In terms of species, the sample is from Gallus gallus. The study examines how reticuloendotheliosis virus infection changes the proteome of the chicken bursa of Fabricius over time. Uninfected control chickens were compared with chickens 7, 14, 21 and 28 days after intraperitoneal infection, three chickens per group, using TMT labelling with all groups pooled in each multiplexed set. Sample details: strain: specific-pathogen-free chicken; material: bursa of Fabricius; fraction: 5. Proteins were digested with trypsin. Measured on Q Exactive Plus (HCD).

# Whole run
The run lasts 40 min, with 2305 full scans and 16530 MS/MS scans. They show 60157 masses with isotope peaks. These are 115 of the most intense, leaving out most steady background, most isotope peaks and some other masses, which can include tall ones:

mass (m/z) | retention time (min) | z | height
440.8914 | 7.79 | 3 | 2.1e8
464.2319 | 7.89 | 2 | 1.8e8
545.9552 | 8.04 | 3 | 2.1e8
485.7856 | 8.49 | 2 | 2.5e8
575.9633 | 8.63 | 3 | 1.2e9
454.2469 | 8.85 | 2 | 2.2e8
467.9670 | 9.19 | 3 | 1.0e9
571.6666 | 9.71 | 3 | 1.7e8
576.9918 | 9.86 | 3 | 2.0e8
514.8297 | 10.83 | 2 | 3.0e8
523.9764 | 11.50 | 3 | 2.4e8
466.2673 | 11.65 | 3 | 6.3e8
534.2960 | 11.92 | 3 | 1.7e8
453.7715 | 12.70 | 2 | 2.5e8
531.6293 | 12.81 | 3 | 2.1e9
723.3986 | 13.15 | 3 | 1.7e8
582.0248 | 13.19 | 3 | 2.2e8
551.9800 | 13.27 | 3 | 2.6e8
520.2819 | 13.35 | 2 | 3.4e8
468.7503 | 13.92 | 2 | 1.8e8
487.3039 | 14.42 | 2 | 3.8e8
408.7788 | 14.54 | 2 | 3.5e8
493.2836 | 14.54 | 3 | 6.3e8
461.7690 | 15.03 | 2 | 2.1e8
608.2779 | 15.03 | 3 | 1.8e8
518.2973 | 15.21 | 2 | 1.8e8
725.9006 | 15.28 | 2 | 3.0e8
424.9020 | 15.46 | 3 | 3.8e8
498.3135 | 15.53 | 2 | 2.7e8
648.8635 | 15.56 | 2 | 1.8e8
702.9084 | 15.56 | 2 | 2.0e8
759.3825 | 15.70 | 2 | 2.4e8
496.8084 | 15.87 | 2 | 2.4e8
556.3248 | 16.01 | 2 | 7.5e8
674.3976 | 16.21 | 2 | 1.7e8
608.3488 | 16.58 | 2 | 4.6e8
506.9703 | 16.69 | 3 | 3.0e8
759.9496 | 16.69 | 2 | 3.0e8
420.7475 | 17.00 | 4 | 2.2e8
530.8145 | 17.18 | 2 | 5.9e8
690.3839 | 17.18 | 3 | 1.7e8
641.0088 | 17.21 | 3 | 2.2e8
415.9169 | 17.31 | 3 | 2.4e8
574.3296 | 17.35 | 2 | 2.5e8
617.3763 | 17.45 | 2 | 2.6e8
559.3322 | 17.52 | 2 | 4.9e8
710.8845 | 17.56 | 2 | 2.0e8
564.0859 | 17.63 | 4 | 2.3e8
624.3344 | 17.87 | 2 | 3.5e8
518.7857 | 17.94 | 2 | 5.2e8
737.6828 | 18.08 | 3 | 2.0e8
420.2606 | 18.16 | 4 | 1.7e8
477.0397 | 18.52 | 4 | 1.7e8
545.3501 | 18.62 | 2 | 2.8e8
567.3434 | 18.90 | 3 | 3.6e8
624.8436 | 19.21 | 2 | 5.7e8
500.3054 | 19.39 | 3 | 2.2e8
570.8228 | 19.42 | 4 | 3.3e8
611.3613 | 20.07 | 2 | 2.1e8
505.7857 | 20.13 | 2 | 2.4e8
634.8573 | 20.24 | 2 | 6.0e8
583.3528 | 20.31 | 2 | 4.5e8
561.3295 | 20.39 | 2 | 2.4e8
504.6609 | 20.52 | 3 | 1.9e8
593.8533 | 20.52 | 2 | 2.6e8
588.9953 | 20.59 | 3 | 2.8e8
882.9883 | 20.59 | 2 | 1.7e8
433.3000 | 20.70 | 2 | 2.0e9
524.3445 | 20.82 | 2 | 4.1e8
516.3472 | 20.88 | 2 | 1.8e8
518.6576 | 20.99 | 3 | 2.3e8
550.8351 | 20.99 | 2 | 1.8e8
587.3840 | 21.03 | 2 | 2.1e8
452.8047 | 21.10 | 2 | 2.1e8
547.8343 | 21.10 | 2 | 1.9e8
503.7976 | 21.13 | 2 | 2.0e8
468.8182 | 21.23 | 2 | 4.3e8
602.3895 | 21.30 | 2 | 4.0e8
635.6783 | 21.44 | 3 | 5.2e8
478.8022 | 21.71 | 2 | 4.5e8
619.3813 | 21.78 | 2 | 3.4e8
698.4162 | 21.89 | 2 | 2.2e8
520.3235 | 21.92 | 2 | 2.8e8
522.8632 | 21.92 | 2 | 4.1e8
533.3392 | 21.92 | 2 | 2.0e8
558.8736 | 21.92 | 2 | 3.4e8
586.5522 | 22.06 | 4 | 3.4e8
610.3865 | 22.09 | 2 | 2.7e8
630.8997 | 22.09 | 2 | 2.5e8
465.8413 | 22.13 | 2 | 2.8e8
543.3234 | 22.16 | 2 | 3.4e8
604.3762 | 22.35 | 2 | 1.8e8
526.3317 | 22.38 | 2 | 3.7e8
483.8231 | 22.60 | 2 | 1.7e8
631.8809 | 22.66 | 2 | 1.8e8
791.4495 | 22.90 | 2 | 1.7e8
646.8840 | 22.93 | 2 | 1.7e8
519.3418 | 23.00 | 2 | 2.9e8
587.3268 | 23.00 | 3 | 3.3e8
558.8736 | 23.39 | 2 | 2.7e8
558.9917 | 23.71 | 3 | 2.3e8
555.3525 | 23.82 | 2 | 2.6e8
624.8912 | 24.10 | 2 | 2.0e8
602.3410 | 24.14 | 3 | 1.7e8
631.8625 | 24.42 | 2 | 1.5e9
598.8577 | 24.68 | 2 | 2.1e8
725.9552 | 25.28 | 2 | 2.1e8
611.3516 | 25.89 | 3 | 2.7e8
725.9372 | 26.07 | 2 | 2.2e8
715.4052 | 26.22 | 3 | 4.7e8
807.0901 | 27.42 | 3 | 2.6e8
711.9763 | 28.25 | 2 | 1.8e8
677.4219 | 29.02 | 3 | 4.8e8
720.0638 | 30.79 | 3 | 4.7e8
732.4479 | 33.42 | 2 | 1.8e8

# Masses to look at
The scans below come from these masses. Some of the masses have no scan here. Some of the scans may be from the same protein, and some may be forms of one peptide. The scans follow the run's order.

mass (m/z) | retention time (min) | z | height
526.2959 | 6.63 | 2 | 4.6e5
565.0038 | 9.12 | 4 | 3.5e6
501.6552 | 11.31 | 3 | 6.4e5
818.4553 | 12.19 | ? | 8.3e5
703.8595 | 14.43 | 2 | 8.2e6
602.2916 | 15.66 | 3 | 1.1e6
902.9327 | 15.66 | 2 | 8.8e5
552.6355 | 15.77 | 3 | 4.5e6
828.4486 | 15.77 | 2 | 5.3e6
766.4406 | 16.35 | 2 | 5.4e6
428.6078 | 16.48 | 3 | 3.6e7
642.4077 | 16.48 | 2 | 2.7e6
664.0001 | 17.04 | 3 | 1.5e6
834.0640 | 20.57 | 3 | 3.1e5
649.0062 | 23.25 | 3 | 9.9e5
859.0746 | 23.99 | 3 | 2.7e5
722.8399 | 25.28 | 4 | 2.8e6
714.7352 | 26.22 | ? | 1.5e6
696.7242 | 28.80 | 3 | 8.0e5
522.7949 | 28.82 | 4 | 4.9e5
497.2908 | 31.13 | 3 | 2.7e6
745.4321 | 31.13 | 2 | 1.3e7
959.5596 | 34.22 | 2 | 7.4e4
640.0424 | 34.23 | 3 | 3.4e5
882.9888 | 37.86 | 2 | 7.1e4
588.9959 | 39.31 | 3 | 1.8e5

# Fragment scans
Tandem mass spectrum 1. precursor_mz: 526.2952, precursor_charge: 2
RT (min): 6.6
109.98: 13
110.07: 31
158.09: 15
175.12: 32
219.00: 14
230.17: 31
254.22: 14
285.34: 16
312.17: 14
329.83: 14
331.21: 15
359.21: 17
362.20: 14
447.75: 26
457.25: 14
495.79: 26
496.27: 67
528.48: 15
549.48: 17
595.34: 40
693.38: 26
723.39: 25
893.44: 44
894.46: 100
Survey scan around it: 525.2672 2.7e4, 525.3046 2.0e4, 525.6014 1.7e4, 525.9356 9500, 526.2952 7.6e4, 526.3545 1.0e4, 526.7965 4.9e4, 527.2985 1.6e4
Marked peaks:
- 110.07: Imm-H
- 158.09: y1-NH3
- 175.12: y1
- 230.17: intact tag
- 312.17: y3-NH3
- 331.21: a1
- 359.21: b1
- 362.20: b4²⁺
- 457.25: y4
- 496.27: b2
- 595.34: b3
- 693.38: y6
- 723.39: b4
Putative peptide: [+229.1629]-EHVQGPR (0.95)

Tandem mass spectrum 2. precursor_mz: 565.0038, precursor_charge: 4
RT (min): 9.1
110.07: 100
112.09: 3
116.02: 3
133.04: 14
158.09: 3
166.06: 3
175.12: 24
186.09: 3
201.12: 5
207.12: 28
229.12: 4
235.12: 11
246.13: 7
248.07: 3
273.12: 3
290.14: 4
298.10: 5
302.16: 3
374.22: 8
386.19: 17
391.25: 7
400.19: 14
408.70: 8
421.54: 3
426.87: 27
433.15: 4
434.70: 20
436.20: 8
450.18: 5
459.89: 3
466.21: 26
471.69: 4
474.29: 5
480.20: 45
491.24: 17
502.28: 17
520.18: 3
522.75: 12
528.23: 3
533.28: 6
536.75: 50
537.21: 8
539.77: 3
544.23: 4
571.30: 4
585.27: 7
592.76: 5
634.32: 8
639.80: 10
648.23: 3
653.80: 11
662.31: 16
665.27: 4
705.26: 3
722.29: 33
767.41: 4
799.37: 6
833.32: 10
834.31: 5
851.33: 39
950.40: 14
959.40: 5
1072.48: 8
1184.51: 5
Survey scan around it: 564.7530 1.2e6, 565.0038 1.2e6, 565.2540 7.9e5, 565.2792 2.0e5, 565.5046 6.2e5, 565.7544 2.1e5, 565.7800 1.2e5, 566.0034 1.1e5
Marked peaks:
- 110.07: Imm-H
- 112.09: Imm-R-NH3
- 133.04: Imm-C(cam)
- 158.09: y1-NH3
- 175.12: y1
- 186.09: internal-GQ
- 201.12: internal-VE-CO
- 207.12: internal-PH-CO
- 229.12: internal-VE
- 235.12: internal-PH
- 248.07: internal-SC[+57.0215]
- 273.12: y2-NH3
- 290.14: y2
- 298.10: internal-C[+57.0215]H
- 374.22: b2
- 400.19: b5²⁺
- 433.15: y3-NH3
- 436.20: b9³⁺
- 450.18: y3
- 471.69: b6-NH3²⁺
- 474.29: a3
- 480.20: b6²⁺
- 502.28: b3
- 520.18: y4-NH3
- 528.23: b7-NH3²⁺
- 536.75: b7²⁺
- 537.21: y4
- 544.23: y9²⁺
- 585.27: b8²⁺
- 592.76: y10²⁺
- 634.32: a4
- 648.23: y5-NH3
- 653.80: b9²⁺
- 662.31: b4
- 665.27: y5
- 705.26: y6-NH3
- 722.29: y6
- 799.37: b5
- 833.32: y7-H2O
- 834.31: y7-NH3
- 851.33: y7
- 950.40: y8
- 959.40: b6
- 1072.48: b7
- 1184.51: y10
Putative peptide: [+229.1629]-SGQC[+57.0215]HC[+57.0215]LPHVEGQSC[+57.0215]DR picked at isotope +1 (0.99)

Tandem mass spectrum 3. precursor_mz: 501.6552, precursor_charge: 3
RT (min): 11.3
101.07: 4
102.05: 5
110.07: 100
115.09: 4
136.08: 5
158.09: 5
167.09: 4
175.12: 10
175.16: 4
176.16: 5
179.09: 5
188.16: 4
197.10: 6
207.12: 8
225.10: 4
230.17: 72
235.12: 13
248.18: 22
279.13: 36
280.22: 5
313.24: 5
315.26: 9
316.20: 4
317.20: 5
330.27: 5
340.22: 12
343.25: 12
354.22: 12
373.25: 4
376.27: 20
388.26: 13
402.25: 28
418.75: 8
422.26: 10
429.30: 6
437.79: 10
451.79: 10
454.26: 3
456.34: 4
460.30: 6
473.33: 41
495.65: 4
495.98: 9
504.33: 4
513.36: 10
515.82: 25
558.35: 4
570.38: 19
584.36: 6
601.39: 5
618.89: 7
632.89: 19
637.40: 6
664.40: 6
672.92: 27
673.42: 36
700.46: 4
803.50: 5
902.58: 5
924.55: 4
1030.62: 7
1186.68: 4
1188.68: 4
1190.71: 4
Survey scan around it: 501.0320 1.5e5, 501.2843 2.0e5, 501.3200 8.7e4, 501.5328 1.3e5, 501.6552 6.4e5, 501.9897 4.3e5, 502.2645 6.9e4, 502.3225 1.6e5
Marked peaks:
- 101.07: Imm-Q
- 102.05: Imm-E
- 230.17: intact tag
- 376.27: y1
- 402.25: b3²⁺
- 451.79: b4²⁺
- 473.33: y2
- 495.65: precursor-H2O³⁺
- 495.98: precursor-NH3³⁺
- 515.82: b5²⁺
- 584.36: y3-NH3
- 601.39: y3
- 700.46: y4
- 803.50: b3
- 902.58: b4
- 1030.62: b5
Putative peptide: [+229.1629]-K[+229.1629]SEVQPK[+229.1629] (0.90)

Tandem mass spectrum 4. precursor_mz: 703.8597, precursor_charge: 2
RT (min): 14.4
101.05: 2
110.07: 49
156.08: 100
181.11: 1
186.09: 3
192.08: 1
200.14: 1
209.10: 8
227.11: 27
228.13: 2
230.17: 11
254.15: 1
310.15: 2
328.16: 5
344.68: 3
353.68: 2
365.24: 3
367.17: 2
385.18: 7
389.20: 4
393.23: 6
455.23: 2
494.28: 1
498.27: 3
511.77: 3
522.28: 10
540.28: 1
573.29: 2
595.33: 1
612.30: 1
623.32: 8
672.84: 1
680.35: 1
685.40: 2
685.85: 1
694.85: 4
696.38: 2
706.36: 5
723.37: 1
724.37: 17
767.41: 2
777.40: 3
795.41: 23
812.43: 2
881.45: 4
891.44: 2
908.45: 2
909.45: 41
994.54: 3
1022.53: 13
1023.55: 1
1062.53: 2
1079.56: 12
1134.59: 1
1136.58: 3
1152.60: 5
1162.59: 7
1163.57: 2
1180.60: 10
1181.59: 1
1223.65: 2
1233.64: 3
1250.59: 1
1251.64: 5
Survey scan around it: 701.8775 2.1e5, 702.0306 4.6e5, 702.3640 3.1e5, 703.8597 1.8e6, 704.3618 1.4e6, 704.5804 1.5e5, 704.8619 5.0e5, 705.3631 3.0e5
Marked peaks:
- 110.07: Imm-H
- 156.08: y1
- 186.09: internal-AN
- 200.14: internal-NL-CO
- 209.10: y2-H2O
- 227.11: y2
- 228.13: internal-NL
- 230.17: intact tag
- 310.15: y3-H2O
- 328.16: y3
- 365.24: a1
- 367.17: y4-H2O
- 385.18: y4
- 393.23: b1
- 494.28: a2
- 498.27: y5
- 522.28: b2
- 595.33: a3
- 623.32: b3
- 694.85: precursor-H2O²⁺
- 696.38: a4
- 706.36: b4-H2O
- 724.37: b4
- 767.41: a5
- 777.40: b5-H2O
- 795.41: b5
- 881.45: a6
- 891.44: b6-H2O
- 909.45: b6
- 994.54: a7
- 1022.53: b7
- 1062.53: b8-NH3
- 1079.56: b8
- 1152.60: a9
- 1162.59: b9-H2O
- 1163.57: b9-NH3
- 1180.60: b9
- 1223.65: a10
- 1233.64: b10-H2O
- 1251.64: b10
Putative peptide: [+229.1629]-YETTANLGTAH (0.99)

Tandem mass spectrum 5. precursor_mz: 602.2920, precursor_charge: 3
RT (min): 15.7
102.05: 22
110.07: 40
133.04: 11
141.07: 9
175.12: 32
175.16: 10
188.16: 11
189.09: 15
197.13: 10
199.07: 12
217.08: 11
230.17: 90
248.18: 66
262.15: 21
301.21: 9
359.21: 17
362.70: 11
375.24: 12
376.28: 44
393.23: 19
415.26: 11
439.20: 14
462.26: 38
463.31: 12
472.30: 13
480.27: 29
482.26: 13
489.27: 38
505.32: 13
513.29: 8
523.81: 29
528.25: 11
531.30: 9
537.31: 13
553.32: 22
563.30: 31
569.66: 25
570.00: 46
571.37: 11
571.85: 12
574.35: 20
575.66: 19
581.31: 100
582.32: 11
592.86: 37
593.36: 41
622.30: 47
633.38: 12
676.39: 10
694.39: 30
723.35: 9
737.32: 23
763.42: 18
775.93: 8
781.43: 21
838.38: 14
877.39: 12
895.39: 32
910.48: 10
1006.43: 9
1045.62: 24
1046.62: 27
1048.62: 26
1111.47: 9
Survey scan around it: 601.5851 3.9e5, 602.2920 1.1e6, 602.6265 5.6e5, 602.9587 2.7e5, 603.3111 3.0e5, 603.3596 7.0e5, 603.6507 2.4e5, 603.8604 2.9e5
Marked peaks:
- 102.05: Imm-E
- 133.04: Imm-C(cam)
- 175.12: y1
- 230.17: intact tag
- 262.15: y2
- 375.24: y3
- 393.23: b1
- 439.20: y8-H2O²⁺
- 462.26: y4
- 480.27: b2
- 553.32: a3
- 563.30: b3-H2O
- 581.31: b3
- 622.30: y5
- 676.39: b4-H2O
- 694.39: b4
- 737.32: y6
- 763.42: b5-H2O
- 781.43: b5
- 838.38: y7
- 877.39: y8-H2O
- 895.39: y8
- 910.48: b6
- 1006.43: y9-H2O
- 1111.47: y10
Putative peptide: [+229.1629]-YSTISEGTDC[+57.0215]SISR (0.99)

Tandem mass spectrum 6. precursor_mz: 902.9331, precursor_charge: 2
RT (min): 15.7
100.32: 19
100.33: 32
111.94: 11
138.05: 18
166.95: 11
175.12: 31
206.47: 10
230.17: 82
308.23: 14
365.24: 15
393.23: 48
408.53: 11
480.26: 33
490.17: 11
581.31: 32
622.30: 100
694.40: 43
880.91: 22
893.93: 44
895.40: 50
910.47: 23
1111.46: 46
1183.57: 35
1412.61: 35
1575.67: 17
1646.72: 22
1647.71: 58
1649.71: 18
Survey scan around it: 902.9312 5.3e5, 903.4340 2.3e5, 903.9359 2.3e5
Same neutral mass as scan 5, at another charge and at about the same time. The peaks in common include that scan's b2, b3, b4, b6, y1, y5, y8 and y10.
Marked peaks:
- 175.12: y1
- 230.17: intact tag
- 365.24: a1
- 393.23: b1
- 480.26: b2
- 581.31: b3
- 622.30: y5
- 694.40: b4
- 893.93: precursor-H2O²⁺
- 895.40: y8
- 910.47: b6
- 1111.46: y10
- 1183.57: b9
Putative peptide: [+229.1629]-YSTISEGTDC[+57.0215]SISR (0.99)

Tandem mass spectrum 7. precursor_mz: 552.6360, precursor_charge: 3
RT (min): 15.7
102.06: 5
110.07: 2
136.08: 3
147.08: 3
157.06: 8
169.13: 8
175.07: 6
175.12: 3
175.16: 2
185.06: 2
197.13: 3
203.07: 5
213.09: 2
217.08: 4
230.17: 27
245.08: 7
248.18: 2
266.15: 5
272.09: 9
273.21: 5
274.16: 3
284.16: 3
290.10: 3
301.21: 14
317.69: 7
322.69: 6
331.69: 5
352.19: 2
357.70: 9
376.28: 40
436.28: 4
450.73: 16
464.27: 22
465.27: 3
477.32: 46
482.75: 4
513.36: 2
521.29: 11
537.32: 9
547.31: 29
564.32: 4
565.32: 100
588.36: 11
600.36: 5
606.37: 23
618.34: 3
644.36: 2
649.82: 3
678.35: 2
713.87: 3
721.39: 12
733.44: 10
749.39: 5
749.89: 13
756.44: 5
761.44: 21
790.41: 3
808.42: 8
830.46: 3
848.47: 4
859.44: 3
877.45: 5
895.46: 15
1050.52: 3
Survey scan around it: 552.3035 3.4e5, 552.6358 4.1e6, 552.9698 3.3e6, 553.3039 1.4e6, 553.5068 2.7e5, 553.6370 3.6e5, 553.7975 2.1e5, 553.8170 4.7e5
Marked peaks:
- 102.06: Imm-E
- 136.08: Imm-Y
- 147.08: internal-SS-CO
- 157.06: internal-SS-H2O
- 169.13: internal-PV-CO
- 175.07: internal-SS
- 185.06: internal-SD-H2O
- 197.13: internal-PV
- 203.07: internal-SD
- 217.08: internal-DE-CO
- 230.17: intact tag
- 245.08: internal-DE
- 266.15: internal-PVS-H2O
- 272.09: internal-SSD-H2O
- 273.21: a1
- 284.16: internal-PVS
- 290.10: internal-SSD
- 301.21: b1
- 352.19: y4-H2O²⁺
- 376.28: y1
- 436.28: a2
- 464.27: b2
- 477.32: y2
- 537.32: a3
- 547.31: b3-H2O
- 565.32: b3
- 588.36: y3-H2O
- 606.37: y3
- 644.36: b4-H2O
- 678.35: y10²⁺
- 721.39: y4
- 733.44: a5
- 761.44: b5
- 790.41: y5-H2O
- 808.42: y5
- 830.46: b6-H2O
- 848.47: b6
- 877.45: y6-H2O
- 895.46: y6
Putative peptide: [+229.1629]-AYTPVSSDETK[+229.1629] (0.99)

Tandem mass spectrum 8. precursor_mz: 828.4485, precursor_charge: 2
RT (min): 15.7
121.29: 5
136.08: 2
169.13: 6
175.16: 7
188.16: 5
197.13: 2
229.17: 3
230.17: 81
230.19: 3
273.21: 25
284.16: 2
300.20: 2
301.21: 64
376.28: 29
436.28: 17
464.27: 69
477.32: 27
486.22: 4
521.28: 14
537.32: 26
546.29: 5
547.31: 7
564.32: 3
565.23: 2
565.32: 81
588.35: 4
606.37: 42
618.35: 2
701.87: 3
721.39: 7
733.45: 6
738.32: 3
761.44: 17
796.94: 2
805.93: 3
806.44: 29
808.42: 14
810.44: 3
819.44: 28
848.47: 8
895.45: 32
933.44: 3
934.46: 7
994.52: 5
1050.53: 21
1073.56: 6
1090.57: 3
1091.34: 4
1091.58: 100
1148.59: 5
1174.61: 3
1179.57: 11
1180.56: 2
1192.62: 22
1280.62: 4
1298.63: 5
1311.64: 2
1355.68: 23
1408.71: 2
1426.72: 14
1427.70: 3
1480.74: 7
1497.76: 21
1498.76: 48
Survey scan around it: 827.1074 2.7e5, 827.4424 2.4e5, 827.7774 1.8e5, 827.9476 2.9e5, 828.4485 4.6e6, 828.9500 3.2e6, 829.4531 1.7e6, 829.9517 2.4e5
Same neutral mass as scan 7, in a different charge state and at about the same time. Recurring here: scan 7's b5, b6, y1, y2, y3, y4, y5 and y6.
Marked peaks:
- 136.08: Imm-Y
- 169.13: internal-PV-CO
- 197.13: internal-PV
- 230.17: intact tag
- 273.21: a1
- 284.16: internal-PVS
- 301.21: b1
- 376.28: y1
- 436.28: a2
- 464.27: b2
- 477.32: y2
- 486.22: internal-PVSSD
- 537.32: a3
- 546.29: y8²⁺
- 547.31: b3-H2O
- 565.32: b3
- 588.35: y3-H2O
- 606.37: y3
- 721.39: y4
- 733.45: a5
- 761.44: b5
- 808.42: y5
- 819.44: precursor-H2O²⁺
- 848.47: b6
- 895.45: y6
- 994.52: y7
- 1050.53: b8
- 1073.56: y8-H2O
- 1091.58: y8
- 1174.61: y9-H2O
- 1179.57: b9
- 1192.62: y9
- 1280.62: b10
- 1355.68: y10
Putative peptide: [+229.1629]-AYTPVSSDETK[+229.1629] (0.99)

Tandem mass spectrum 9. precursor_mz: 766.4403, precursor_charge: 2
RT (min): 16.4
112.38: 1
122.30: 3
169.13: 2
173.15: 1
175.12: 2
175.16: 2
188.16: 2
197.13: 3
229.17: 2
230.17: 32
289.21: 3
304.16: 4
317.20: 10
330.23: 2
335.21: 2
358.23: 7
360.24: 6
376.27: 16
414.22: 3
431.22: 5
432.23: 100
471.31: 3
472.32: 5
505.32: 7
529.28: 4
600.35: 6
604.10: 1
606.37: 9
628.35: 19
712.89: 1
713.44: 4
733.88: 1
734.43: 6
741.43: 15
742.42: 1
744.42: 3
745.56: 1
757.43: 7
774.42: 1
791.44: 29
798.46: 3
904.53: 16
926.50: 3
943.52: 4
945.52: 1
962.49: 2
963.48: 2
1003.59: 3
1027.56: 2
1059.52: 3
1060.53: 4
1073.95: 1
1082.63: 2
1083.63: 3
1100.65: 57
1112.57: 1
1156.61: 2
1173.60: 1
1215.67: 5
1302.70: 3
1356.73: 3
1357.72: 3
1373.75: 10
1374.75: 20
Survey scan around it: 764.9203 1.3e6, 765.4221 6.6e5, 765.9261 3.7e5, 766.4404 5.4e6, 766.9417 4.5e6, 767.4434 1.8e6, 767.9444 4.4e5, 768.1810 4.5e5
Marked peaks:
- 169.13: internal-PV-CO
- 197.13: internal-PV
- 230.17: intact tag
- 289.21: a1
- 317.20: b1
- 376.27: y1
- 414.22: b2-H2O
- 432.23: b2
- 505.32: y2
- 529.28: b3
- 600.35: a4
- 606.37: y3
- 628.35: b4
- 713.44: a5
- 734.43: y4
- 741.43: b5
- 757.43: precursor-H2O²⁺
- 774.42: y5-NH3
- 791.44: y5
- 798.46: b6
- 904.53: y6
- 1003.59: y7
- 1027.56: b8
- 1082.63: y8-H2O
- 1083.63: y8-NH3
- 1100.65: y8
- 1156.61: b9
- 1215.67: y9
Putative peptide: [+229.1629]-SDPVIGQTEK[+229.1629] (0.99)

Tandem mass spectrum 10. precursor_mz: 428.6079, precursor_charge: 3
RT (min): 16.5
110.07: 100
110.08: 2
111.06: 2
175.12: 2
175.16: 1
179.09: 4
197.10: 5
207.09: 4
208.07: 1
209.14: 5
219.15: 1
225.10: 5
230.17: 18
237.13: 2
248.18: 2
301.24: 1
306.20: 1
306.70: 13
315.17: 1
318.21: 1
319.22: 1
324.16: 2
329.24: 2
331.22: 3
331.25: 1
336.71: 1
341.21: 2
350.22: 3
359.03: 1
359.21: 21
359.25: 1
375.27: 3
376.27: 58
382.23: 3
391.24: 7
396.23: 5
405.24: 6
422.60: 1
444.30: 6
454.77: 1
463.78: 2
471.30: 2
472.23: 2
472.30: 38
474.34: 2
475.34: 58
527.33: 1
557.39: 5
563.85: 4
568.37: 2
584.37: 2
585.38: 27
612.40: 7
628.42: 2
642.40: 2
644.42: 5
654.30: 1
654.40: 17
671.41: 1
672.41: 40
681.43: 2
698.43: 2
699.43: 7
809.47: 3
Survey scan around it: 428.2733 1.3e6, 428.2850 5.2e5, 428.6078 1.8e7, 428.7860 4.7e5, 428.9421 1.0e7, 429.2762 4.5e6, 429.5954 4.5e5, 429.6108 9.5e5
Marked peaks:
- 110.07: Imm-H
- 197.10: internal-SH-CO
- 207.09: internal-SH-H2O
- 209.14: internal-HV-CO
- 225.10: internal-SH
- 230.17: intact tag
- 237.13: internal-HV
- 306.70: y3²⁺
- 324.16: internal-SHV
- 331.22: a1
- 341.21: y4-H2O²⁺
- 350.22: y4²⁺
- 359.21: b1
- 359.25: y1-NH3
- 376.27: y1
- 396.23: b5-H2O²⁺
- 405.24: b5²⁺
- 422.60: precursor-H2O³⁺
- 444.30: a2
- 454.77: b6²⁺
- 472.30: b2
- 475.34: y2
- 557.39: a3
- 585.38: b3
- 612.40: y3
- 644.42: a4
- 654.40: b4-H2O
- 672.41: b4
- 699.43: y4
- 809.47: b5
Putative peptide: [+229.1629]-ELISHVK[+229.1629] (0.99)

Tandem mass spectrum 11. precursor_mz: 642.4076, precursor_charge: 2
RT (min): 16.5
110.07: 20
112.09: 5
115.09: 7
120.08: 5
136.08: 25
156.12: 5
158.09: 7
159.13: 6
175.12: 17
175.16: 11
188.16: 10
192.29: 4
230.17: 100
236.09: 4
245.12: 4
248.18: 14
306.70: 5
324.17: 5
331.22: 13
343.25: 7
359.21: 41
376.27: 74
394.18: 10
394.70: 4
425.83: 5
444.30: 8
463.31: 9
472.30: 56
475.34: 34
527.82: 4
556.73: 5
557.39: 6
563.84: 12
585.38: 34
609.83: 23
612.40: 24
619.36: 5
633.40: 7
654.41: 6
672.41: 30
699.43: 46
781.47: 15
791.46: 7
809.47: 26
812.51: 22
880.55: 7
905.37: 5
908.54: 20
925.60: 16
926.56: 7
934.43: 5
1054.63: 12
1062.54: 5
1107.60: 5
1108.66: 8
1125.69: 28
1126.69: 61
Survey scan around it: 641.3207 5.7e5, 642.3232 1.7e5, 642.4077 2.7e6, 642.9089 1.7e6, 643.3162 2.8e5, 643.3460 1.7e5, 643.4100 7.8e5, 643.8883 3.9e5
The same neutral mass as scan 10, at another charge and at about the same time. Recurring here: that scan's b2, b3, b4, b5, y1, y2, y3 and y4.
Marked peaks:
- 110.07: Imm-H
- 230.17: intact tag
- 324.17: internal-SHV
- 331.22: a1
- 359.21: b1
- 376.27: y1
- 444.30: a2
- 463.31: y6²⁺
- 472.30: b2
- 475.34: y2
- 557.39: a3
- 585.38: b3
- 612.40: y3
- 633.40: precursor-H2O²⁺
- 654.41: b4-H2O
- 672.41: b4
- 699.43: y4
- 781.47: a5
- 791.46: b5-H2O
- 809.47: b5
- 812.51: y5
- 908.54: b6
- 925.60: y6
Putative peptide: [+229.1629]-ELISHVK[+229.1629] (0.99)

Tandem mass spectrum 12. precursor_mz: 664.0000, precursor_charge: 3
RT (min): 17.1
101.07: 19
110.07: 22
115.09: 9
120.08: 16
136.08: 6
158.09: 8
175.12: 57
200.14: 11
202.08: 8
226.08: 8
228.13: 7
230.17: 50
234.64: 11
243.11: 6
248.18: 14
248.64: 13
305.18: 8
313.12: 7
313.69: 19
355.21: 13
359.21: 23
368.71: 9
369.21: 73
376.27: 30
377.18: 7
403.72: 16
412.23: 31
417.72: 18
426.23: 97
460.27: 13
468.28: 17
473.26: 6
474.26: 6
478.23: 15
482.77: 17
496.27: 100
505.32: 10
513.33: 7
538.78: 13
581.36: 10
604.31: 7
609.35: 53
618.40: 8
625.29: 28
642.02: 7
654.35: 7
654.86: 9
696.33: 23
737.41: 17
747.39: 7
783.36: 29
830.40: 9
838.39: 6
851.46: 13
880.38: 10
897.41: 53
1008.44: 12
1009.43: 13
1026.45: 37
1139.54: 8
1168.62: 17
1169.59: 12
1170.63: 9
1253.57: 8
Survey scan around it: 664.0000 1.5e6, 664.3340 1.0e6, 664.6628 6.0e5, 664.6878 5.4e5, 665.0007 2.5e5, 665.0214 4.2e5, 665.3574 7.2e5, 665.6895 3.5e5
Marked peaks:
- 101.07: Imm-Q
- 110.07: Imm-H
- 120.08: Imm-F
- 158.09: y1-NH3
- 175.12: y1
- 200.14: internal-NL-CO
- 202.08: internal-NS
- 228.13: internal-NL
- 230.17: intact tag
- 243.11: internal-QN
- 248.64: b2²⁺
- 305.18: b3²⁺
- 359.21: b1
- 369.21: b4²⁺
- 377.18: y3
- 417.72: b5-NH3²⁺
- 426.23: b5²⁺
- 468.28: a2
- 474.26: b6-NH3²⁺
- 478.23: y4
- 482.77: b6²⁺
- 496.27: b2
- 538.78: b7-NH3²⁺
- 581.36: a3
- 604.31: b8²⁺
- 609.35: b3
- 625.29: y5
- 696.33: y6
- 737.41: b4
- 783.36: y7
- 851.46: b5
- 880.38: y8-NH3
- 897.41: y8
- 1008.44: y9-H2O
- 1026.45: y9
- 1139.54: y10
- 1253.57: y11
Putative peptide: [+229.1629]-EHLQNLENSAFTSDR (0.99)

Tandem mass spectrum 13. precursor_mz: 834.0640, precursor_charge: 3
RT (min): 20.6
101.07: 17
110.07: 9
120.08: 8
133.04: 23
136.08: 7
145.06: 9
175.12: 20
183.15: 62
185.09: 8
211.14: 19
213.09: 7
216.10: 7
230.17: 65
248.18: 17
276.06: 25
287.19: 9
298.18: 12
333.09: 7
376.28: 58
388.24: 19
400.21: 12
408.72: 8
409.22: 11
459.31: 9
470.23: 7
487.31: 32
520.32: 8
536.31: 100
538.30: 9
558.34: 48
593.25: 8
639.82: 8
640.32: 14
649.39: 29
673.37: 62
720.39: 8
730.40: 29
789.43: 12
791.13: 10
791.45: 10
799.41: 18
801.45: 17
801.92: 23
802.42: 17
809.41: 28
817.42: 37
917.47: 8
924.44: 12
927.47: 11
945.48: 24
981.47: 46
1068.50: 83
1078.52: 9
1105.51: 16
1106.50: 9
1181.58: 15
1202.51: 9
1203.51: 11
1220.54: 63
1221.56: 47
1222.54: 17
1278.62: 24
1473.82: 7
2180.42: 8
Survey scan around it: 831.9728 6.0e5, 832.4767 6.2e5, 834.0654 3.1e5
Marked peaks:
- 101.07: Imm-Q
- 133.04: Imm-C(cam)
- 145.06: internal-GS
- 183.15: internal-PI-CO
- 185.09: internal-DP-CO
- 211.14: internal-PI
- 213.09: internal-DP
- 216.10: internal-SQ
- 230.17: intact tag
- 276.06: internal-C[+57.0215]D
- 287.19: b1
- 298.18: internal-PIS
- 333.09: internal-GDC[+57.0215]
- 376.28: y1
- 388.24: b2
- 459.31: a3
- 487.31: b3
- 536.31: y2
- 558.34: b4
- 639.82: y9²⁺
- 640.32: y9²⁺ iso1
- 649.39: y3
- 673.37: b5
- 730.40: b6
- 789.43: a7
- 799.41: b7-H2O
- 809.41: y4
- 817.42: b7
- 924.44: y5
- 927.47: b8-H2O
- 945.48: b8
- 981.47: y6
- 1068.50: y7
- 1105.51: b9
- 1106.50: y18²⁺
- 1181.58: y8
- 1203.51: b10-NH3
- 1220.54: b10
- 1278.62: y9
Putative peptide: [+229.1629]-GTVADGSQC[+57.0215]DPISGDC[+57.0215]LC[+57.0215]K[+229.1629] picked at isotope +2 (0.99)

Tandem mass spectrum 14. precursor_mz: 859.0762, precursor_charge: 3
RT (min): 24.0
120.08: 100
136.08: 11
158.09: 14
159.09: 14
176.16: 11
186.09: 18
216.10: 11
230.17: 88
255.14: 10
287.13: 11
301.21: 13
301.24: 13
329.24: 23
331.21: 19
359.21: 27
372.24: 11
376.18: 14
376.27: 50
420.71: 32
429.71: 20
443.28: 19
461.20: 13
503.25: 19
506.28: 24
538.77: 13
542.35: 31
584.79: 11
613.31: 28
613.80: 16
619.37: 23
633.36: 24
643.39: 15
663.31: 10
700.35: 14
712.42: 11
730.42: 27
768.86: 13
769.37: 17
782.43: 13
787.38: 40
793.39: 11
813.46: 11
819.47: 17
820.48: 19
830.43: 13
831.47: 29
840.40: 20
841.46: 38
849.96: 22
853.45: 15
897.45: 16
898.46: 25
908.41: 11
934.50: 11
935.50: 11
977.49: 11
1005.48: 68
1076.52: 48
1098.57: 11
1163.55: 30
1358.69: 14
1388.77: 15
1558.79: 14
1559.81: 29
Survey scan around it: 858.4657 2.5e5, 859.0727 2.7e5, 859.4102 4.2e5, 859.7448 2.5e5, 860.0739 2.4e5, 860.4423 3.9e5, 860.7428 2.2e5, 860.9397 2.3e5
Marked peaks:
- 120.08: Imm-F
- 159.09: Imm-W
- 230.17: intact tag
- 376.27: y1
- 584.79: b9²⁺
- 613.31: b10²⁺
- 633.36: y3
- 768.86: y11²⁺
- 769.37: y11²⁺ iso1
- 782.43: b6
- 793.39: y4
- 853.45: b7
- 908.41: y5
Putative peptide: [+229.1629]-HGPGGFAWEGAEELDC[+57.0215]PC[+57.0215]K[+229.1629] (0.99)

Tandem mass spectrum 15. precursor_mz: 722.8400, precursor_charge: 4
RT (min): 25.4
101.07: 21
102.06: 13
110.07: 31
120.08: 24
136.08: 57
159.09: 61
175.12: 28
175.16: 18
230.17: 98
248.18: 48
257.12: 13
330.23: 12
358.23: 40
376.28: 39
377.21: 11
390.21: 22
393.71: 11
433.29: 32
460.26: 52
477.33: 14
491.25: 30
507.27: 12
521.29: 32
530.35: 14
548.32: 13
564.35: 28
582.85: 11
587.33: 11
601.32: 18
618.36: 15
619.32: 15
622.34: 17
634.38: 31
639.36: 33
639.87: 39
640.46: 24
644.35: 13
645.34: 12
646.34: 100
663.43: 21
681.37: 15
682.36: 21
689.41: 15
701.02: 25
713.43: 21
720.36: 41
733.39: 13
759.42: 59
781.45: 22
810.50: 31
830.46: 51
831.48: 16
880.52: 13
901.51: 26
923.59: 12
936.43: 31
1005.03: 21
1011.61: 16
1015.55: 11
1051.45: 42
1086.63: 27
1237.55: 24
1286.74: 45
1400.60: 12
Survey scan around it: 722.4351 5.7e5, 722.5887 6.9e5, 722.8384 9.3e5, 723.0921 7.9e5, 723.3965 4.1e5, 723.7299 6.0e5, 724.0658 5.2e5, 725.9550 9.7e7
Marked peaks:
- 101.07: Imm-Q
- 102.06: Imm-E
- 136.08: Imm-Y
- 159.09: Imm-W
- 175.12: y1
- 230.17: intact tag
- 257.12: internal-AAN
- 390.21: y3
- 460.26: b2
- 491.25: y4
- 618.36: a3
- 619.32: y5
- 646.34: b3
- 720.36: y6
- 759.42: b4
- 830.46: b5
- 901.51: b6
- 936.43: y8
- 1015.55: b7
- 1051.45: y9
- 1237.55: y10
- 1400.60: y11
Putative peptide: [+229.1629]-TEWIAANTDQQYWDSETQTSQR picked at isotope +1 (0.99)

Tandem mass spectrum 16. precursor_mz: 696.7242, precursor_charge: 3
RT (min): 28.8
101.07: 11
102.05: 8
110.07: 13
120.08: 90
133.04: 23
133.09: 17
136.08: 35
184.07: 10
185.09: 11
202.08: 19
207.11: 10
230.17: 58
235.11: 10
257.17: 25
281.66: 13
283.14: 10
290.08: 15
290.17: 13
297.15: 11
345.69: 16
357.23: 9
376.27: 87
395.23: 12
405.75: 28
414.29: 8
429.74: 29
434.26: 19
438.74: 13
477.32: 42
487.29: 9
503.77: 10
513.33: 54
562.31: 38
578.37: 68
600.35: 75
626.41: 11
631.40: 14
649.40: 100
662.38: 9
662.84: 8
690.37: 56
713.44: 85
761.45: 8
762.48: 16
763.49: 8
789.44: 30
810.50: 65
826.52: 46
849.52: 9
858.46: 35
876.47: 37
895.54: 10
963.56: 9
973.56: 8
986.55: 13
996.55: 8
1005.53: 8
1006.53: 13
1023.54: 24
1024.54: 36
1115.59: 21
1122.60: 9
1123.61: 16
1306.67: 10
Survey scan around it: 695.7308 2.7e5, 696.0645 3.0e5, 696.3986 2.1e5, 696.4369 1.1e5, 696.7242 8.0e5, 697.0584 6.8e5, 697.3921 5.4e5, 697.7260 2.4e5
Marked peaks:
- 102.05: Imm-E
- 110.07: Imm-H
- 133.04: Imm-C(cam)
- 136.08: Imm-Y
- 230.17: intact tag
- 257.17: y2²⁺
- 357.23: y4²⁺
- 376.27: y1
- 405.75: y5²⁺
- 414.29: b2
- 487.29: y6²⁺
- 513.33: y2
- 600.35: b4
- 626.41: y3
- 713.44: b5
- 810.50: y5
- 826.52: b6
- 973.56: y6
- 986.55: b7
- 1115.59: b8
Putative peptide: [+229.1629]-ALADIIC[+57.0215]EYPSIHK[+229.1629] (0.99)

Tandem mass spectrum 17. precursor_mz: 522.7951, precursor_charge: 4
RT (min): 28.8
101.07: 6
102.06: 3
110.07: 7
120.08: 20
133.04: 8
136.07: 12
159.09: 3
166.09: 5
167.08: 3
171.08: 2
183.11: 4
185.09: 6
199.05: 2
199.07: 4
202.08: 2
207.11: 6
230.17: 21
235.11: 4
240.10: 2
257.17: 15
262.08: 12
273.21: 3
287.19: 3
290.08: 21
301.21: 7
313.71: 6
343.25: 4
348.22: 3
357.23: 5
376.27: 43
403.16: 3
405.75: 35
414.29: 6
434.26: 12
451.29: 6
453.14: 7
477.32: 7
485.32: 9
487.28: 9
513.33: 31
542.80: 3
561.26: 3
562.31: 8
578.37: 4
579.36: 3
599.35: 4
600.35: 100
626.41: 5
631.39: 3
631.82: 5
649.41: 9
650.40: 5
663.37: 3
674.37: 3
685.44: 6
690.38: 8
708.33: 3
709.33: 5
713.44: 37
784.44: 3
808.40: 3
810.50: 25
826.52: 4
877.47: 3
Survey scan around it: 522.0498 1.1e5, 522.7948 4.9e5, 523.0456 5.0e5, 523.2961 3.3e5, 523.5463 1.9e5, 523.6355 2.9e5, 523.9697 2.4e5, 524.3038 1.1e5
The same neutral mass as scan 16, in a different charge state and at about the same time. Recurring here: that scan's y1, y2, y2²⁺, y3, y4²⁺, y5, y5²⁺ and y6²⁺.
Marked peaks:
- 102.06: Imm-E
- 110.07: Imm-H
- 133.04: Imm-C(cam)
- 136.07: Imm-Y
- 167.08: internal-PS-H2O
- 185.09: internal-PS
- 230.17: intact tag
- 257.17: y2²⁺
- 262.08: internal-C[+57.0215]E-CO
- 273.21: a1
- 290.08: internal-C[+57.0215]E
- 301.21: b1
- 313.71: y3²⁺
- 348.22: y4-H2O²⁺
- 357.23: y4²⁺
- 376.27: y1
- 403.16: internal-IC[+57.0215]E
- 405.75: y5²⁺
- 414.29: b2
- 453.14: internal-C[+57.0215]EY
- 485.32: b3
- 487.28: y6²⁺
- 513.33: y2
- 542.80: y7-H2O²⁺
- 600.35: b4
- 626.41: y3
- 631.82: y8²⁺
- 685.44: a5
- 713.44: b5
- 810.50: y5
- 826.52: b6
Putative peptide: [+229.1629]-ALADIIC[+57.0215]EYPSIHK[+229.1629] (0.99)

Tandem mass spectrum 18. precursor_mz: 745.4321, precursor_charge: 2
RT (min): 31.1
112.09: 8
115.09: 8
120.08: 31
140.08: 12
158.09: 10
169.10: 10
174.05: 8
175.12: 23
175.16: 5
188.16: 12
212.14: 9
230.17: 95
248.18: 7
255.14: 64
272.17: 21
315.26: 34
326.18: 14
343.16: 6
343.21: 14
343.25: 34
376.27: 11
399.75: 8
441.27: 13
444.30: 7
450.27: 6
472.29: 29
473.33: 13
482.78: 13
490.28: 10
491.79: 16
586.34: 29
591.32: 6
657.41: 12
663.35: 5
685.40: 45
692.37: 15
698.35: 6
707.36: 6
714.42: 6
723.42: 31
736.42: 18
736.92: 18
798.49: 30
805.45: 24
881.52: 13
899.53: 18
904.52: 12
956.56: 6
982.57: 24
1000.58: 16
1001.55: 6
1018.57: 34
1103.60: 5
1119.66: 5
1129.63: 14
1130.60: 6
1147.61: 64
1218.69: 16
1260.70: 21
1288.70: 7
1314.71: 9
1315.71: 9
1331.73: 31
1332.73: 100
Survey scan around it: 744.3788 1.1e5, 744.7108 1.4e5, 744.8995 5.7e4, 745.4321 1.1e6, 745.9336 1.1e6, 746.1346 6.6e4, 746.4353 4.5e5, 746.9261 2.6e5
Marked peaks:
- 112.09: Imm-R-NH3
- 120.08: Imm-F
- 158.09: y1-NH3
- 169.10: internal-AP
- 175.12: y1
- 230.17: intact tag
- 255.14: y2-NH3
- 272.17: y2
- 315.26: a1
- 326.18: y3-NH3
- 343.16: internal-ENV
- 343.21: y3
- 343.25: b1
- 444.30: a2
- 472.29: b2
- 490.28: y4
- 586.34: b3
- 591.32: y5
- 657.41: a4
- 685.40: b4
- 692.37: y6
- 736.42: precursor-H2O²⁺
- 736.92: precursor-NH3²⁺
- 798.49: b5
- 805.45: y7
- 881.52: b6-H2O
- 899.53: b6
- 904.52: y8
- 982.57: b7-H2O
- 1000.58: b7
- 1018.57: y9
- 1147.61: y10
- 1218.69: b9
Putative peptide: [+229.1629]-IENVLTTFAPR (0.99)

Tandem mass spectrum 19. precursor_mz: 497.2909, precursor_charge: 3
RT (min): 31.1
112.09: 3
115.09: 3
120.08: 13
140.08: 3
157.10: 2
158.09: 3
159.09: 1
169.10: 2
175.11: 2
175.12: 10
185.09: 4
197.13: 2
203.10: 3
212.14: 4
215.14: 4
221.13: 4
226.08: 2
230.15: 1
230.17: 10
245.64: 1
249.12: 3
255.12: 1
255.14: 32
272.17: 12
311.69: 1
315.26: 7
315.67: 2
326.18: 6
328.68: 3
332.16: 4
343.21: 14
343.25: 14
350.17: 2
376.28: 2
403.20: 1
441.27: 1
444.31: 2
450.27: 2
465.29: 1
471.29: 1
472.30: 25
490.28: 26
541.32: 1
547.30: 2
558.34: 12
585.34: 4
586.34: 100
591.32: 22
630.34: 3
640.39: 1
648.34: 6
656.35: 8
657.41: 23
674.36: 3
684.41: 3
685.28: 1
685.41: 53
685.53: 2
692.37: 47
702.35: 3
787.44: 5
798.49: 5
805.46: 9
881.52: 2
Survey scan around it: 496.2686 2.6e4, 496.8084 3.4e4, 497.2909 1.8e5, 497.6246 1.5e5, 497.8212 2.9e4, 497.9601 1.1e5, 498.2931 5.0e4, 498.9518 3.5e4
Same neutral mass as scan 18, in a different charge state and at about the same time. Recurring here: scan 18's b5, y1, y2, y3, y4, y5, y6 and y7.
Marked peaks:
- 112.09: Imm-R-NH3
- 120.08: Imm-F
- 158.09: y1-NH3
- 169.10: internal-AP
- 175.11: internal-TT-CO
- 175.12: y1
- 185.09: internal-TT-H2O
- 197.13: internal-LT-H2O
- 203.10: internal-TT
- 215.14: internal-LT
- 221.13: internal-TF-CO
- 230.17: intact tag
- 245.64: y4²⁺
- 249.12: internal-TF
- 255.14: y2-NH3
- 272.17: y2
- 315.26: a1
- 326.18: y3-NH3
- 332.16: internal-TTF-H2O
- 343.21: y3
- 343.25: b1
- 350.17: internal-TTF
- 444.31: a2
- 472.30: b2
- 490.28: y4
- 558.34: a3
- 586.34: b3
- 591.32: y5
- 657.41: a4
- 674.36: y6-H2O
- 685.41: b4
- 692.37: y6
- 787.44: y7-H2O
- 798.49: b5
- 805.46: y7
- 881.52: b6-H2O
Putative peptide: [+229.1629]-IENVLTTFAPR (0.99)

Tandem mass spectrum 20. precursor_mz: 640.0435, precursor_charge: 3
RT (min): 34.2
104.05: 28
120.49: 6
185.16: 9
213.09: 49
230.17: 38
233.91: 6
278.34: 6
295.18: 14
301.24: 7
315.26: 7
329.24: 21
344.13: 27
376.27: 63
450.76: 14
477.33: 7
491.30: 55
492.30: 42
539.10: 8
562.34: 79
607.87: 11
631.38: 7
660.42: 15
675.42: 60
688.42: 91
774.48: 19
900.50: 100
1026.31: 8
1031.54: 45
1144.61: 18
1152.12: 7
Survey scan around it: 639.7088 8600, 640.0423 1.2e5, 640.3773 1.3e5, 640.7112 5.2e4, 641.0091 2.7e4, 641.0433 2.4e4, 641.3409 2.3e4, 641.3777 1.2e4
Marked peaks:
- 104.05: Imm-M
- 213.09: internal-PD
- 230.17: intact tag
- 301.24: a1
- 329.24: b1
- 344.13: internal-PDM
- 376.27: y1
- 491.30: y2
- 492.30: b2
- 562.34: y3
- 660.42: a4
- 675.42: y4
- 688.42: b4
- 774.48: y5
- 900.50: b6
- 1031.54: b7
- 1144.61: b8
Putative peptide: [+229.1629]-VYPVPDMLVIADK[+229.1629] (0.99)

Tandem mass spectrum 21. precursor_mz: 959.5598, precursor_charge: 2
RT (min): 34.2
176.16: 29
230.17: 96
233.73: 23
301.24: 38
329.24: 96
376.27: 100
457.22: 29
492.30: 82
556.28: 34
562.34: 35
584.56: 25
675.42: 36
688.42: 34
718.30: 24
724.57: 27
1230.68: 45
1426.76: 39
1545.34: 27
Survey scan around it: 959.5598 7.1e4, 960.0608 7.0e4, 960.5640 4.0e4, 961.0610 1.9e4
Same neutral mass as scan 20, at another charge and at about the same time. Recurring here: scan 20's b1, b2, b4, y1, y3 and y4.
Marked peaks:
- 230.17: intact tag
- 301.24: a1
- 329.24: b1
- 376.27: y1
- 492.30: b2
- 562.34: y3
- 675.42: y4
- 688.42: b4
- 1230.68: y9
Putative peptide: [+229.1629]-VYPVPDMLVIADK[+229.1629] (0.99)

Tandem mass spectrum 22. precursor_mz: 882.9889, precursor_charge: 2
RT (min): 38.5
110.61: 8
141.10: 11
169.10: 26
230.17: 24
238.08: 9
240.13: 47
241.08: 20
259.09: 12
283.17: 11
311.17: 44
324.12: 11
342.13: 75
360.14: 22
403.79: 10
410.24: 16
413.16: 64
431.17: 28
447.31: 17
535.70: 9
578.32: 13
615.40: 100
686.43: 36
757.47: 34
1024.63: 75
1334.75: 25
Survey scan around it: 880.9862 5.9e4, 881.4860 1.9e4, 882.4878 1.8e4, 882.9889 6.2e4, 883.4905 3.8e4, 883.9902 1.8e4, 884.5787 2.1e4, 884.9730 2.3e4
Marked peaks:
- 141.10: internal-AP-CO
- 169.10: internal-AP
- 230.17: intact tag
- 240.13: internal-APA
- 241.08: b2-H2O
- 259.09: b2
- 311.17: internal-APAA
- 342.13: b3-H2O
- 360.14: b3
- 410.24: internal-PAVAA
- 413.16: b4-H2O
- 431.17: b4
- 447.31: y2
- 615.40: y4
- 686.43: y5
- 757.47: y6
- 1024.63: y9
Putative peptide: [+42.0106]-SETAPAAAPAVAAPAAK[+229.1629] (0.99)

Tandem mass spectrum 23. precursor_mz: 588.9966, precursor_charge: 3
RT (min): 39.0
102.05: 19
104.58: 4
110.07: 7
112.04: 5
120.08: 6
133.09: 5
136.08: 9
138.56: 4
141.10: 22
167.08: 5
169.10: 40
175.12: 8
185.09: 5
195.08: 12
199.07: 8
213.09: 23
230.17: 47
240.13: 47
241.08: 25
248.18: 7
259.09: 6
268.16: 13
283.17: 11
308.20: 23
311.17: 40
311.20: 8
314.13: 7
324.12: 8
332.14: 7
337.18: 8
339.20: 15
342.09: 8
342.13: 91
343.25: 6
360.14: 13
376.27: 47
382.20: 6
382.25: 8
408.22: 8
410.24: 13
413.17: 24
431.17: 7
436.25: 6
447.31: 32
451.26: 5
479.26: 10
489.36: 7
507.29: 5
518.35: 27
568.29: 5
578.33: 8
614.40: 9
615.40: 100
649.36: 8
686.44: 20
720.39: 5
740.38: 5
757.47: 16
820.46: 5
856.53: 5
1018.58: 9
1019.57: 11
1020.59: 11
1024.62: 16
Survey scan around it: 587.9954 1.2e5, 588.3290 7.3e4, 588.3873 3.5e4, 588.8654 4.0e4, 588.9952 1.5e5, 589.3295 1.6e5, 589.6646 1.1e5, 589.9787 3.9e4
The same neutral mass as scan 22, in a different charge state. Shared peaks include that scan's b2, b3, b4, y2, y4, y5, y6 and y9.
Marked peaks:
- 102.05: a1
- 141.10: internal-AP-CO
- 169.10: internal-AP
- 230.17: intact tag
- 240.13: internal-APA
- 241.08: b2-H2O
- 259.09: b2
- 268.16: internal-PAV
- 308.20: y4²⁺
- 311.17: internal-APAA
- 332.14: a3
- 339.20: internal-APAV
- 342.13: b3-H2O
- 360.14: b3
- 376.27: y1
- 408.22: internal-PAAAP
- 410.24: internal-PAVAA
- 413.17: b4-H2O
- 431.17: b4
- 447.31: y2
- 479.26: internal-PAAAPA
- 507.29: internal-PAVAAP
- 518.35: y3
- 615.40: y4
- 686.44: y5
- 757.47: y6
- 856.53: y7
- 1024.62: y9
Putative peptide: [+42.0106]-SETAPAAAPAVAAPAAK[+229.1629] (0.99)

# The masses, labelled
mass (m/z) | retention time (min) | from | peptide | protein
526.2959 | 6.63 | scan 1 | [+229.1629]-EHVQGPR | LAMB2
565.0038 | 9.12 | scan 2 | [+229.1629]-SGQC[+57.0215]HC[+57.0215]LPHVEGQSC[+57.0215]DR picked at isotope +1 | LAMB2
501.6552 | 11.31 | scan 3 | [+229.1629]-K[+229.1629]SEVQPK[+229.1629] | SRFBP1
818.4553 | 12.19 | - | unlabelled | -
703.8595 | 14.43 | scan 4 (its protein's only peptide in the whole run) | [+229.1629]-YETTANLGTAH | UQCRC2 (rests on one peptide)
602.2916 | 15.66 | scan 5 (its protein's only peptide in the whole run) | [+229.1629]-YSTISEGTDC[+57.0215]SISR | CDCA2 (rests on one peptide)
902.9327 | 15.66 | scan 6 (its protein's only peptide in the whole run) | [+229.1629]-YSTISEGTDC[+57.0215]SISR | CDCA2 (rests on one peptide)
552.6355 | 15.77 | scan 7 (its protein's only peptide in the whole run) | [+229.1629]-AYTPVSSDETK[+229.1629] | CYB5R2 (rests on one peptide)
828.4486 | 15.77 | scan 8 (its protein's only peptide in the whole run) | [+229.1629]-AYTPVSSDETK[+229.1629] | CYB5R2 (rests on one peptide)
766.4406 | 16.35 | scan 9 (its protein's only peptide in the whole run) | [+229.1629]-SDPVIGQTEK[+229.1629] | SEC31B (rests on one peptide)
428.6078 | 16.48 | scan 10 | [+229.1629]-ELISHVK[+229.1629] | LAMB2
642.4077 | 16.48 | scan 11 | [+229.1629]-ELISHVK[+229.1629] | LAMB2
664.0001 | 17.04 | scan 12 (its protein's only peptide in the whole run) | [+229.1629]-EHLQNLENSAFTSDR | USP3 (rests on one peptide)
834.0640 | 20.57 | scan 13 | [+229.1629]-GTVADGSQC[+57.0215]DPISGDC[+57.0215]LC[+57.0215]K[+229.1629] picked at isotope +2 | LAMB2
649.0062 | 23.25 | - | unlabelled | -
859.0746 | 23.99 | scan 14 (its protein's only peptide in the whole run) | [+229.1629]-HGPGGFAWEGAEELDC[+57.0215]PC[+57.0215]K[+229.1629] | CLEC14A (rests on one peptide)
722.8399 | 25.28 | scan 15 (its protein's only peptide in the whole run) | [+229.1629]-TEWIAANTDQQYWDSETQTSQR picked at isotope +1 | MHC class I antigen (Q52PF5) (rests on one peptide)
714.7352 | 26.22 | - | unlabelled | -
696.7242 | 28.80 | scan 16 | [+229.1629]-ALADIIC[+57.0215]EYPSIHK[+229.1629] | POLE2
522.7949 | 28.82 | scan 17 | [+229.1629]-ALADIIC[+57.0215]EYPSIHK[+229.1629] | POLE2
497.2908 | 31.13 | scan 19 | [+229.1629]-IENVLTTFAPR | LAMB2
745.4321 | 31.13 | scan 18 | [+229.1629]-IENVLTTFAPR | LAMB2
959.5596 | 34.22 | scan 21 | [+229.1629]-VYPVPDMLVIADK[+229.1629] | POLE2
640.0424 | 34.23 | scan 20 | [+229.1629]-VYPVPDMLVIADK[+229.1629] | POLE2
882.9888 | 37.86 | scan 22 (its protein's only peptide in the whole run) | [+42.0106]-SETAPAAAPAVAAPAAK[+229.1629] | Histone H1.10 (P08286) (rests on one peptide)
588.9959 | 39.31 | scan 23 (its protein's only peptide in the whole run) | [+42.0106]-SETAPAAAPAVAAPAAK[+229.1629] | Histone H1.10 (P08286) (rests on one peptide)

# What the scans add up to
- Scans 1, 2, 10, 11, 13, 18 and 19: 5 peptides of Laminin, beta 2 (laminin S) (LAMB2, A0A8V0ZKB2). These scans cover residues 108-118, 442-448, 476-494, 1056-1072 and 1508-1514 of its 1792 residues.
- Scans 16, 17, 20 and 21: 2 peptides of DNA polymerase epsilon subunit 2 (POLE2, Q5ZKQ6). These scans cover residues 344-357 and 471-483 of its 527 residues.